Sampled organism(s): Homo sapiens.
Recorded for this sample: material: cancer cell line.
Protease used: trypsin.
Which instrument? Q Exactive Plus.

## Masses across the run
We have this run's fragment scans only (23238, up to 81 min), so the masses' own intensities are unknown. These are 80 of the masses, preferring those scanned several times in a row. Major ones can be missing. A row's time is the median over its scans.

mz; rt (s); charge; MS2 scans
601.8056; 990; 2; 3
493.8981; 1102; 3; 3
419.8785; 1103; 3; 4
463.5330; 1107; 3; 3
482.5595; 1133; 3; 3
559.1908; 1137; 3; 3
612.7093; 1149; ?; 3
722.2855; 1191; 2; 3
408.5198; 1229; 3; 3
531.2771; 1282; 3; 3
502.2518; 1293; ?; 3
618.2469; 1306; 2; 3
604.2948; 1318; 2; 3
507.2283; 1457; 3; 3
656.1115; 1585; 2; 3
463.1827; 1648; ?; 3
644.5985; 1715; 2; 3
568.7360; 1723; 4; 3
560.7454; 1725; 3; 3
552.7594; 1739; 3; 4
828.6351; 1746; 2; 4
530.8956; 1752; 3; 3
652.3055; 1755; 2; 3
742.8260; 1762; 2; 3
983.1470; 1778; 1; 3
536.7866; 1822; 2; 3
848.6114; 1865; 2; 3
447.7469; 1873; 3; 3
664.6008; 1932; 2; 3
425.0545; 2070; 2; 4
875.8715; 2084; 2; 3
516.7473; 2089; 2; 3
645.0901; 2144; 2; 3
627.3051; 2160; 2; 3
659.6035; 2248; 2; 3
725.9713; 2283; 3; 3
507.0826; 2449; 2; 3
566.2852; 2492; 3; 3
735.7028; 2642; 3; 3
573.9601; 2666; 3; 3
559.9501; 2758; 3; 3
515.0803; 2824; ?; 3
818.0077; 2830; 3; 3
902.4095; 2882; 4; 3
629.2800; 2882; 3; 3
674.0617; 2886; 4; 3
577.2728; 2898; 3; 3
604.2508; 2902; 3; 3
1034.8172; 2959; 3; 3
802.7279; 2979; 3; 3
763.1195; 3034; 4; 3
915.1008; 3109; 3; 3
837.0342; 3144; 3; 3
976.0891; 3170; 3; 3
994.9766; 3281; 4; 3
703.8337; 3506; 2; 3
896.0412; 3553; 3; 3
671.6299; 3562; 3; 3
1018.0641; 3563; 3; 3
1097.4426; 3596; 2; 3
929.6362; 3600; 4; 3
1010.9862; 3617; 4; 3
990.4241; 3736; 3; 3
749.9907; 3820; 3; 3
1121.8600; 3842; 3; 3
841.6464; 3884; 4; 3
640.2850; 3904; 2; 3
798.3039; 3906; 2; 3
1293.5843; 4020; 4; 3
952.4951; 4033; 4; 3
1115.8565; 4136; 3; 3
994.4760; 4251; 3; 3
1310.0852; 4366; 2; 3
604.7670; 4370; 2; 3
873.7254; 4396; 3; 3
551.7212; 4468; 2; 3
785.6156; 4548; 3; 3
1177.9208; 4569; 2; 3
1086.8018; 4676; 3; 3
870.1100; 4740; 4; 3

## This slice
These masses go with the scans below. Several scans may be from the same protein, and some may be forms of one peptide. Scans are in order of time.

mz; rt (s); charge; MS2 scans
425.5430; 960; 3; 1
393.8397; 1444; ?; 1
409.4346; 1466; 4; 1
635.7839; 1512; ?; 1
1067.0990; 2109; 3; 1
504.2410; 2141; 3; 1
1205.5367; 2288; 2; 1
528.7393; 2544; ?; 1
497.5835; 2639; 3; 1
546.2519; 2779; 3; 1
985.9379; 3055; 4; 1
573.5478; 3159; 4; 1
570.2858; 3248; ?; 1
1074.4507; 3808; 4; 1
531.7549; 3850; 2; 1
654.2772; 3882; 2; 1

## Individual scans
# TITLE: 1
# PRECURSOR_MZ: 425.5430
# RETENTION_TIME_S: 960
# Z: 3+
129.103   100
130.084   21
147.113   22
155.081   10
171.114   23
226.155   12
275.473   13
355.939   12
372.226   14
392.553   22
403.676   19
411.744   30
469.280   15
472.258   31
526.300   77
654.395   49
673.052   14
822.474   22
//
Interpreted peaks:
ion	m/z
y1 +K	147.113
y3 +PQ	372.226
y4 +P	469.280
y5 +G	526.300
y6 +K	654.395
y8 +PA	822.474
y8(2+)	411.744
b8(2+)	403.676
y1-H2O	129.103
y1-NH3	130.084
a2	171.114
int. GP	155.081
Peptide: PTSS(ph)PAKGPPQK (0.60); alternatively PT(ph)SSPAKGPPQK (0.25); alternatively PTS(ph)SPAKGPPQK (0.10)
The site of the modification is ambiguous.
Source protein: Treacle protein (TCOF1, Q13428)

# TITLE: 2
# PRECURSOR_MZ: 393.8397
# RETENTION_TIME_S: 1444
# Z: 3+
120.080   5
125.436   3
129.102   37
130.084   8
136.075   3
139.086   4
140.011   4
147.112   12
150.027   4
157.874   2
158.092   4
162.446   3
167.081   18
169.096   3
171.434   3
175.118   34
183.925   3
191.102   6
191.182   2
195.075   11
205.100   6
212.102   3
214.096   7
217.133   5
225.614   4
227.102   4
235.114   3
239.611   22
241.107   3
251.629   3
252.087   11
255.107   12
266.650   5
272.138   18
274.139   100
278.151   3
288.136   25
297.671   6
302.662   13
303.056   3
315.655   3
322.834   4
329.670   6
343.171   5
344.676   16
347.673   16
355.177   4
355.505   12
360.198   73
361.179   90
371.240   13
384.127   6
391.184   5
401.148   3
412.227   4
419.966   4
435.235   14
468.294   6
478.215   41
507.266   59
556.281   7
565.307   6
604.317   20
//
Interpreted peaks:
ion	m/z
y1 +R	175.118
y3 +GQ	360.198
y4 +F	507.266
y5 +P	604.317
y5(2+)	302.662
b2 +DR	272.138
b3(2+) +H	205.100
y1-NH3	158.092
y3-NH3	343.171
b2-NH3	255.107
b3-H2O	391.184
b4-H3PO4	478.215
b4-H3PO4(2+)	239.611
b5-H3PO4(2+)	288.136
prec-H3PO4(3+)	361.179
immonium F	120.080
Peptide: DRHS(ph)PFGQR (0.99)
Source protein: Zinc finger protein 608 (ZNF608, Q9ULD9)

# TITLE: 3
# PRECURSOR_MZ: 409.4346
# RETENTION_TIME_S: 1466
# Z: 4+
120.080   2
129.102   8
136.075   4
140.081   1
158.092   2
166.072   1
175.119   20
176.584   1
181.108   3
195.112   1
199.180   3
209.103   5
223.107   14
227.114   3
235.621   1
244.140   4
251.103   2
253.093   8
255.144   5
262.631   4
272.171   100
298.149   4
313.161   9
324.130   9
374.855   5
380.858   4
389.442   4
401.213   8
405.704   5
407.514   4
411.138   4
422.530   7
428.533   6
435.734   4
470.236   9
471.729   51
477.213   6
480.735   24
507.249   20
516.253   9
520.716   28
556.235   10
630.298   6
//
Interpreted peaks:
ion	m/z
y1 +R	175.119
y2 +P	272.171
y4(2+) +HD	262.631
y5(2+) +A	298.149
y8(2+) +RFD	507.249
b2 +SR	244.140
b3 +S(ph)	411.138
b8(2+)	520.716
b9(2+) +A	556.235
y1-NH3	158.092
y2-NH3	255.144
b2-NH3	227.114
b3-H3PO4	313.161
b8-H3PO4(2+)	471.729
int. AH-CO	181.108
int. AH	209.103
int. HD	253.093
int. DAH	324.130
int. PNRFD	630.298
immonium F	120.080
Peptide: SRS(ph)PNRFDAHDPR (0.98)
Source protein: Msx2-interacting protein (SPEN, Q96T58)

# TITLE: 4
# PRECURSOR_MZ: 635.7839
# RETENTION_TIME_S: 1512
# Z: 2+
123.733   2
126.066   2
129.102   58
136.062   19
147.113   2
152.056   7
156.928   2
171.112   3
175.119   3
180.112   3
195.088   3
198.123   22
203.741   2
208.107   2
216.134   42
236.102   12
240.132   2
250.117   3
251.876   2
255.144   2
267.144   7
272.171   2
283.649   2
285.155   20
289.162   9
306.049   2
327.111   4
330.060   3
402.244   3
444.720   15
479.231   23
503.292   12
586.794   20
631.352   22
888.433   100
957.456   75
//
Interpreted peaks:
ion	m/z
y1 +R	175.119
y3 +GG	289.162
y4 +L	402.244
y5 +T	503.292
y6 +Q	631.352
y8 +PC(cam)	888.433
y8(2+)	444.720
b2 +SK	216.134
y9-H3PO4	957.456
y9-H3PO4(2+)	479.231
b2-H2O	198.123
b3-H3PO4	285.155
prec-H3PO4(2+)	586.794
int. LG	171.112
Peptide: SKS(ph)PC(cam)QTLGGR (0.99)
Source protein: TERF1-interacting nuclear factor 2 (TINF2, Q9BSI4)

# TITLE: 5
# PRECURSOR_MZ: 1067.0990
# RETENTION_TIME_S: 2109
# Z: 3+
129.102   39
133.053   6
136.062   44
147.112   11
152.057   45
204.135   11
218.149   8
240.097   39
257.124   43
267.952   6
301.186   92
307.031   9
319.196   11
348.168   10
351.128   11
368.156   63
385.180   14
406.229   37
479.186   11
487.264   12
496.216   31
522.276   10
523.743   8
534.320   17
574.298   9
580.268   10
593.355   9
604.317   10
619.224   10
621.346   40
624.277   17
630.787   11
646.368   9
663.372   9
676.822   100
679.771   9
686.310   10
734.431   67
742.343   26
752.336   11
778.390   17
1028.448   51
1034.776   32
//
Interpreted peaks:
ion	m/z
y1 +K	147.112
y2 +A	218.149
y3 +T	319.196
y4 +S	406.229
y5 +K	534.320
y6 +E	663.372
y7 +D	778.390
b4	522.276
b5 +V	621.346
b6 +I	734.431
b12(2+)	676.822
b13(2+) +M	742.343
y1-H2O	129.102
y3-H2O	301.186
y12-H3PO4(2+)	679.771
b5-NH3	604.317
int. QQ	257.124
Peptide: KQQHVISTEEGDMMET(ph)NS(ph)TDDEKSTAK (0.40); alternatively KQQHVISTEEGDMMETNS(ph)T(ph)DDEKSTAK (0.35); alternatively KQQHVISTEEGDMMET(ph)NST(ph)DDEKSTAK (0.25)
The site of the modification is ambiguous.
Source protein: Histone deacetylase complex subunit SAP130 (SAP130, Q9H0E3)

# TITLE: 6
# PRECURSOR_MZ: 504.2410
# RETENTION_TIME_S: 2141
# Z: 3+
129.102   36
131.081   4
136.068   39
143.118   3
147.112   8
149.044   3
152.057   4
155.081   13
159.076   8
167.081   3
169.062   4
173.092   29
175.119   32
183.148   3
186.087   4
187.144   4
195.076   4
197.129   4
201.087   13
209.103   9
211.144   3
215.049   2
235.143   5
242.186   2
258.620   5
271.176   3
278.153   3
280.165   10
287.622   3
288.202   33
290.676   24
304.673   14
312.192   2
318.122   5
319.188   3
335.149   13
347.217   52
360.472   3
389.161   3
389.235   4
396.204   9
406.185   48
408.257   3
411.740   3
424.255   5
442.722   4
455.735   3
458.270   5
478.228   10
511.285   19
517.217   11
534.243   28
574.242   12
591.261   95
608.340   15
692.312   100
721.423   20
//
Interpreted peaks:
ion	m/z
y1 +R	175.119
y2 +C(cam)	335.149
y3 +A	406.185
y4 +Q	534.243
y5 +G	591.261
y6 +T	692.312
b2 +AE	201.087
y2-NH3	318.122
y3-NH3	389.161
y4-NH3	517.217
y5-NH3	574.242
y5-NH3(2+)	287.622
y8-H2O(2+)	442.722
b4-H2O	424.255
b5-H3PO4	511.285
b6-H3PO4	608.340
b6-H3PO4(2+)	304.673
b7-H3PO4	721.423
b8-H3PO4(2+)	411.740
a2	173.092
int. TG-CO	131.081
int. TG	159.076
int. PL-CO	183.148
int. GQ	186.087
int. PL	211.144
int. KL	242.186
int. PLT	312.192
Peptide: AEKLS(ph)PLTGQAC(cam)R (0.99)
Source protein: A-kinase anchor protein 11 (AKAP11, Q9UKA4)

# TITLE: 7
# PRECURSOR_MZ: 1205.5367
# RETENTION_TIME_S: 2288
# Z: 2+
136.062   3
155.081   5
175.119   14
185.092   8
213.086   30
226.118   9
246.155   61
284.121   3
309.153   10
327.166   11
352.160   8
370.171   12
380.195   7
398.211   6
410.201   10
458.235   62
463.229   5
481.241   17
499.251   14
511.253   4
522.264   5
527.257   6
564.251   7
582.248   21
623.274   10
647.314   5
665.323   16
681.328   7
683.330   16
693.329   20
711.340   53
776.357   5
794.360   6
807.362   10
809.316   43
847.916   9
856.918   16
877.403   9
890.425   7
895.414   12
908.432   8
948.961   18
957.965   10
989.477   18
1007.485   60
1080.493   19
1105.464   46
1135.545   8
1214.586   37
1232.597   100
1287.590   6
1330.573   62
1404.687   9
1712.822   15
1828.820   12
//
Interpreted peaks:
ion	m/z
y1 +R	175.119
y2 +A	246.155
y4 +PD	458.235
y7 +PSS(ph)	809.316
y10 +PAQ	1105.464
y13 +PGA	1330.573
y19	1828.820
b7	582.248
b10 +PGA	807.362
b13 +TAT	1080.493
y5-H3PO4	527.257
y7-H3PO4	711.340
y10-H3PO4	1007.485
y12-H3PO4	1135.545
y13-H3PO4	1232.597
y15-H3PO4	1404.687
y21-H3PO4(2+)	957.965
b16-H2O	1287.590
int. PG	155.081
int. PS	185.092
int. PD	213.086
int. QP	226.118
int. APD	284.121
int. PGAT	327.166
int. PSPGA	410.201
int. PAQPS	481.241
int. PGATAT	499.251
int. PSPGAT	511.253
int. PGAPAQ	522.264
Peptide: GGAPDPSPGATATPGAPAQPSS(ph)PDAR (0.85); alternatively another sequence or form (0.15)
Source protein: Zinc finger and BTB domain-containing protein 7A (ZBTB7A, O95365)

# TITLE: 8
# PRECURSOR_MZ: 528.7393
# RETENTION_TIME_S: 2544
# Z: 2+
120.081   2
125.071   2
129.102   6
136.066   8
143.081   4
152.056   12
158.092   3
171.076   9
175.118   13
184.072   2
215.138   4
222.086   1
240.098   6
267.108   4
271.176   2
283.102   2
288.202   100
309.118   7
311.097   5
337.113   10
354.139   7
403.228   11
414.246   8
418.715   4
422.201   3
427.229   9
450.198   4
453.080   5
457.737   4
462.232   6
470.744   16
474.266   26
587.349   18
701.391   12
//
Interpreted peaks:
ion	m/z
y1 +R	175.118
y2 +L	288.202
y3 +D	403.228
y4 +A	474.266
y5 +L	587.349
y6 +N	701.391
y1-NH3	158.092
y2-NH3	271.176
b2-H3PO4	171.076
Peptide: ST(ph)SNLADLR (0.60); alternatively S(ph)TSNLADLR (0.35); alternatively STS(ph)NLADLR (0.05)
The site of the modification is ambiguous.
Source protein: Isoform 6 of Spermatogenesis-associated protein 13 (SPATA13, Q96N96-6)

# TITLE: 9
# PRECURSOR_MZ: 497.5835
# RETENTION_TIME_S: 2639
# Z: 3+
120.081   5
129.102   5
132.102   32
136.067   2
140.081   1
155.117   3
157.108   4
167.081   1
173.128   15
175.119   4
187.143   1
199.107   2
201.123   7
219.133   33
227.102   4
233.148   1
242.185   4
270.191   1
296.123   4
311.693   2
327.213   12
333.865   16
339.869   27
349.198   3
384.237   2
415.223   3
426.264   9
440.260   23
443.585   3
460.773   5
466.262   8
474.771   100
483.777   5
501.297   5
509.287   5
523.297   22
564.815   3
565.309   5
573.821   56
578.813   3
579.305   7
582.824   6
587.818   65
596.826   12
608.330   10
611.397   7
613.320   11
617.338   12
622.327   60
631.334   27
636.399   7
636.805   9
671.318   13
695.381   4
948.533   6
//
Interpreted peaks:
ion	m/z
y1 +L	132.102
y2 +S	219.133
b2 +RL	270.191
b3 +G	327.213
b4 +G	384.237
b8(2+)	440.260
b11(2+) +S(ph)PE	636.805
y2-H2O	201.123
b9-H3PO4	948.533
b9-H3PO4(2+)	474.771
b10-H3PO4(2+)	523.297
b11-H3PO4(2+)	587.818
b12-H3PO4(2+)	631.334
b12-H2O(2+)	671.318
int. PE-CO	199.107
int. PE	227.102
Peptide: RLGGLRPES(ph)PESL (0.99)
Source protein: Coiled-coil domain-containing protein 86 (CCDC86, Q9H6F5)

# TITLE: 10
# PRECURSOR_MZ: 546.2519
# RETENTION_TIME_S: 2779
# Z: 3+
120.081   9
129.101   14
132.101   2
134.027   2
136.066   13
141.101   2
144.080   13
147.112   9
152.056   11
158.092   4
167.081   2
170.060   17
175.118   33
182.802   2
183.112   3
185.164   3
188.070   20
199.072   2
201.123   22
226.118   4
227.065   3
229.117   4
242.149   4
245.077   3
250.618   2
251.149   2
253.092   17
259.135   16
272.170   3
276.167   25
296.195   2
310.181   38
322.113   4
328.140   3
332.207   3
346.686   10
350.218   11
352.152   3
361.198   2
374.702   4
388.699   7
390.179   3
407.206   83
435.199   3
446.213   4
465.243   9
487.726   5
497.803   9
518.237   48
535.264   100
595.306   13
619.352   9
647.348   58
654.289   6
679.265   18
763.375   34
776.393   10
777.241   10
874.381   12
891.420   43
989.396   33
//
Interpreted peaks:
ion	m/z
y1 +R	175.118
y2 +T	276.167
y3 +M	407.206
y4 +Q	535.264
y6 +DL	763.375
b3 +LVH	350.218
b4 +D	465.243
b8	989.396
y1-NH3	158.092
y3-NH3	390.179
y4-NH3	518.237
b3-H2O	332.207
b6-H3PO4	647.348
b7-H3PO4	776.393
b7-H3PO4(2+)	388.699
b8-H3PO4	891.420
b8-H3PO4(2+)	446.213
a2	185.164
int. DL-CO	201.123
int. ED-H2O	227.065
int. DL	229.117
int. LQ	242.149
int. ED	245.077
int. HD	253.092
Peptide: LVHDS(ph)LEDLQMTR (0.99)
Source protein: Polyamine-transporting ATPase 13A3 (ATP13A3, Q9H7F0)

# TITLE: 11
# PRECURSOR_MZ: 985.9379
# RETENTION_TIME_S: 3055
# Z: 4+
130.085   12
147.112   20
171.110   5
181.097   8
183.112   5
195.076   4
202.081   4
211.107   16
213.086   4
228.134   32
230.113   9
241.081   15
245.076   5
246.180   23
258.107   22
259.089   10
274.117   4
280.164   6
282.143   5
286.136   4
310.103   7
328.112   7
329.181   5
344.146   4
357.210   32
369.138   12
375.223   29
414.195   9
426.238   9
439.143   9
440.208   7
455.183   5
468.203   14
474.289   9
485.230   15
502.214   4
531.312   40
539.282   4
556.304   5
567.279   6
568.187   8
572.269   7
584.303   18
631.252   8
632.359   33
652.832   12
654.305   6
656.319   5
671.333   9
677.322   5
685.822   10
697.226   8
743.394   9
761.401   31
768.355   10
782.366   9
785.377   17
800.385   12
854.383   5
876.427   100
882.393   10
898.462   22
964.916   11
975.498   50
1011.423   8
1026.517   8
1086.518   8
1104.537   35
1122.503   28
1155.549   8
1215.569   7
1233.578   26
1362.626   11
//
Interpreted peaks:
ion	m/z
y1 +K	147.112
y2 +V	246.180
y3 +E	375.223
y4 +V	474.289
y5 +G	531.312
y6 +T	632.359
y7 +E	761.401
y8 +D	876.427
y9 +V	975.498
y10 +E	1104.537
y11 +E	1233.578
y12 +E	1362.626
b2 +VQ	228.134
b4 +GE	414.195
b5 +A	485.230
b6 +V	584.303
b7 +S	671.333
b8 +N	785.377
b9 +I	898.462
b10 +Q	1026.517
y1-NH3	130.085
y3-H2O	357.210
y7-H2O	743.394
y10-H2O	1086.518
y11-H2O	1215.569
y20-H3PO4(2+)	1122.503
b2-NH3	211.107
b5-NH3	468.203
b6-NH3	567.279
b7-NH3	654.305
b8-NH3	768.355
a6	556.304
int. AV	171.110
int. SN	202.081
int. TQ	230.113
int. EE-H2O	241.081
int. DE	245.076
int. QE	258.107
int. EE	259.089
int. TVQ	329.181
int. EVD	344.146
Peptide: VQGEAVSNIQENTQTPTVQEES(ph)EEEEVDETGVEVK (0.45); alternatively VQGEAVSNIQENTQTPT(ph)VQEESEEEEVDETGVEVK (0.40); alternatively VQGEAVSNIQENTQT(ph)PTVQEESEEEEVDETGVEVK (0.10)
The site of the modification is ambiguous.
Source protein: Nascent polypeptide-associated complex subunit alpha (NACA, Q13765)

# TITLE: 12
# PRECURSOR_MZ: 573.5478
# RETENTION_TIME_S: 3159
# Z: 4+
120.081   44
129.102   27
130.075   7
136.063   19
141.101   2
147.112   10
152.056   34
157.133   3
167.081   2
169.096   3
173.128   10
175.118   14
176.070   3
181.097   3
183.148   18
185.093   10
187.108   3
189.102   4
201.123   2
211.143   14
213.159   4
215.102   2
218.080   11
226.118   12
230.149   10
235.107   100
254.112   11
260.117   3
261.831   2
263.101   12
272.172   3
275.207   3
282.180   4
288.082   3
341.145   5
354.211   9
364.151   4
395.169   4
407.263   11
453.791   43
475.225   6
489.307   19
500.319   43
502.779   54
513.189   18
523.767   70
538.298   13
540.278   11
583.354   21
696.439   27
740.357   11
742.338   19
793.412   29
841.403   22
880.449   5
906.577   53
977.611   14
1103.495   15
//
Interpreted peaks: none made
Peptide: no confident match

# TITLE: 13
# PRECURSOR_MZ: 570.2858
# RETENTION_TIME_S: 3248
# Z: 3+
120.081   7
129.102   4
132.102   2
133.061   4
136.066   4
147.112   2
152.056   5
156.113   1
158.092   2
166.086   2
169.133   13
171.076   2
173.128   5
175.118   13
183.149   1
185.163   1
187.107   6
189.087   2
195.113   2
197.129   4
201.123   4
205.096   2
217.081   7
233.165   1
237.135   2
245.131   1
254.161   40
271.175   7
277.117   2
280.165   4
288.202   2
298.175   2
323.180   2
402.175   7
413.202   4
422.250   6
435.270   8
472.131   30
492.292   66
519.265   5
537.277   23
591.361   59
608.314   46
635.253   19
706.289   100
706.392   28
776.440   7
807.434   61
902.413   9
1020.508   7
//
Interpreted peaks:
ion	m/z
y1 +R	175.118
y2 +L	288.202
y3 +F	435.270
y4 +G	492.292
y5 +V	591.361
y6 +D	706.392
y7 +T	807.434
b2 +RP	254.161
b5 +S(ph)VD	635.253
b6 +A	706.289
b7(2+) +P	402.175
b8 +V	902.413
y1-NH3	158.092
y2-NH3	271.175
b2-NH3	237.135
b3-H3PO4	323.180
b4-H3PO4	422.250
b5-H3PO4	537.277
b6-H3PO4	608.314
b10-H3PO4	1020.508
int. PV-CO	169.133
int. VT-CO	173.128
int. TD-CO	189.087
int. PV	197.129
int. VT	201.123
int. GF	205.096
int. TD	217.081
int. PVT-H2O	280.165
int. PVT	298.175
int. PVTD	413.202
immonium F	120.081
Peptide: RPS(ph)VDAPVTDVGFLR (0.99)
Source protein: Brain-enriched guanylate kinase-associated protein (BEGAIN, Q9BUH8)

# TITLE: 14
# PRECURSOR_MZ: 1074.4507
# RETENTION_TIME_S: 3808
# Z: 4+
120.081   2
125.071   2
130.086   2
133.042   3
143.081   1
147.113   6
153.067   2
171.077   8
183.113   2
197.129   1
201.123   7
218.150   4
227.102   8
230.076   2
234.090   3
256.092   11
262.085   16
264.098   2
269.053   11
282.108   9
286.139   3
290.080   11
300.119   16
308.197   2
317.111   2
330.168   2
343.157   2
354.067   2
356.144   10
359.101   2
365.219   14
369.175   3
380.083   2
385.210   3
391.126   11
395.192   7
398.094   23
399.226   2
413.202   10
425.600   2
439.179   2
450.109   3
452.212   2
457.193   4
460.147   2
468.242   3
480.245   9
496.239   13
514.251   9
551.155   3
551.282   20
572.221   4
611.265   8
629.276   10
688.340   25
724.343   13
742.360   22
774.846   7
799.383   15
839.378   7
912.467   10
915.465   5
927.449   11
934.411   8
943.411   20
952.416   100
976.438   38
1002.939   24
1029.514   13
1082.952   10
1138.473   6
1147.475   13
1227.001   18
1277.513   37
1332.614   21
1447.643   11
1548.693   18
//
Interpreted peaks:
ion	m/z
y1 +K	147.113
y2 +A	218.150
y3 +F	365.219
y3(2+)	183.113
y4 +D	480.245
y5 +A	551.282
y6 +H	688.340
y8 +NL	915.465
y9 +N	1029.514
y12 +SSE	1332.614
y13 +D	1447.643
y14 +T	1548.693
y14(2+)	774.846
y15(2+) +E	839.378
y17(2+) +PE	952.416
y18(2+) +T	1002.939
y19(2+) +C(cam)	1082.952
y20(2+) +E	1147.475
b2 +S(ph)T	269.053
b3 +E	398.094
y1-NH3	130.086
y2-NH3	201.123
y17-H2O(2+)	943.411
y20-H2O(2+)	1138.473
b2-H3PO4	171.077
b3-H3PO4	300.119
b3-H2O	380.083
b4-H3PO4	413.202
b5-H3PO4	514.251
b6-H3PO4	629.276
b7-H3PO4	742.360
b8-H3PO4	799.383
b9-H3PO4	912.467
int. PE	227.102
int. DN	230.076
int. TC(cam)-CO	234.090
int. TC(cam)	262.085
int. DLG	286.139
int. C(cam)E	290.080
int. DNS	317.111
int. LTD	330.168
int. PEE	356.144
int. TC(cam)E	391.126
int. DLGL	399.226
int. C(cam)EC(cam)	450.109
int. TPEE	457.193
int. TC(cam)EC(cam)	551.155
int. PEETD	572.221
immonium F	120.081
immonium C(cam)	133.042
Peptide: S(ph)TELTDLGLDSLDNSVTC(cam)EC(cam)TPEETDSSENNLHADFAK (0.70); alternatively ST(ph)ELTDLGLDSLDNSVTC(cam)EC(cam)TPEETDSSENNLHADFAK (0.30)
The site of the modification is ambiguous.
Source protein: Dedicator of cytokinesis protein 10 (DOCK10, Q96BY6)

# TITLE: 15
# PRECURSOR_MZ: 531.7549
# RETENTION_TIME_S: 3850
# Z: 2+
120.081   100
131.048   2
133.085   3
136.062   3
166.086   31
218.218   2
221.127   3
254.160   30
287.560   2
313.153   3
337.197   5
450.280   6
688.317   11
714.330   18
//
Interpreted peaks:
ion	m/z
y1 +F	166.086
y2 +F	313.153
b2 +RP	254.160
b3-H3PO4	337.197
b4-H3PO4	450.280
immonium F	120.081
Peptide: RPT(ph)LTTFF (0.90); alternatively RPTLT(ph)TFF (0.05)
The site of the modification is ambiguous.
Source protein: Leukosialin (SPN, P16150)

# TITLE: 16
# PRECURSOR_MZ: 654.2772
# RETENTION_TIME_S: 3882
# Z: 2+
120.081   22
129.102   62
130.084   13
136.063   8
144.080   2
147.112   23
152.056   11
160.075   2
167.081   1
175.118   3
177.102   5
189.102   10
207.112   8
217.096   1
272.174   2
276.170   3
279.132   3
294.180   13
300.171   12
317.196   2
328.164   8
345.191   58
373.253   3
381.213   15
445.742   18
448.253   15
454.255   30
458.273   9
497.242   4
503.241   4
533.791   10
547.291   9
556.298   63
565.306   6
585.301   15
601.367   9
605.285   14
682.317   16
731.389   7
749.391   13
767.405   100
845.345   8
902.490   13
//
Interpreted peaks: none made
Peptide: unidentified

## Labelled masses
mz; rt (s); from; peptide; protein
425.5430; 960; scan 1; PTSS(ph)PAKGPPQK (site uncertain); TCOF1
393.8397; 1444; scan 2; DRHS(ph)PFGQR; ZNF608
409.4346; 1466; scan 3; SRS(ph)PNRFDAHDPR; SPEN
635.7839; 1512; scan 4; SKS(ph)PC(cam)QTLGGR; TINF2
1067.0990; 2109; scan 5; KQQHVISTEEGDMMET(ph)NS(ph)TDDEKSTAK (site uncertain); SAP130
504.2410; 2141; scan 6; AEKLS(ph)PLTGQAC(cam)R; AKAP11
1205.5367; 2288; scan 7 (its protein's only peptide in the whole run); GGAPDPSPGATATPGAPAQPSS(ph)PDAR; ZBTB7A (rests on one peptide)
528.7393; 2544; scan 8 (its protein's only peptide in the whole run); ST(ph)SNLADLR (site uncertain); SPATA13 (rests on one peptide)
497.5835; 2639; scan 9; RLGGLRPES(ph)PESL; CCDC86
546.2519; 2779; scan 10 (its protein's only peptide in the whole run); LVHDS(ph)LEDLQMTR; ATP13A3 (rests on one peptide)
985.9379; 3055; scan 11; VQGEAVSNIQENTQTPTVQEES(ph)EEEEVDETGVEVK (site uncertain); NACA
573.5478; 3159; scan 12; unknown; -
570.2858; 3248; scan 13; RPS(ph)VDAPVTDVGFLR; BEGAIN
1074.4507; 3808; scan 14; S(ph)TELTDLGLDSLDNSVTC(cam)EC(cam)TPEETDSSENNLHADFAK (site uncertain); DOCK10
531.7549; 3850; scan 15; RPT(ph)LTTFF (site uncertain); SPN
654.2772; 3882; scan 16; unknown; -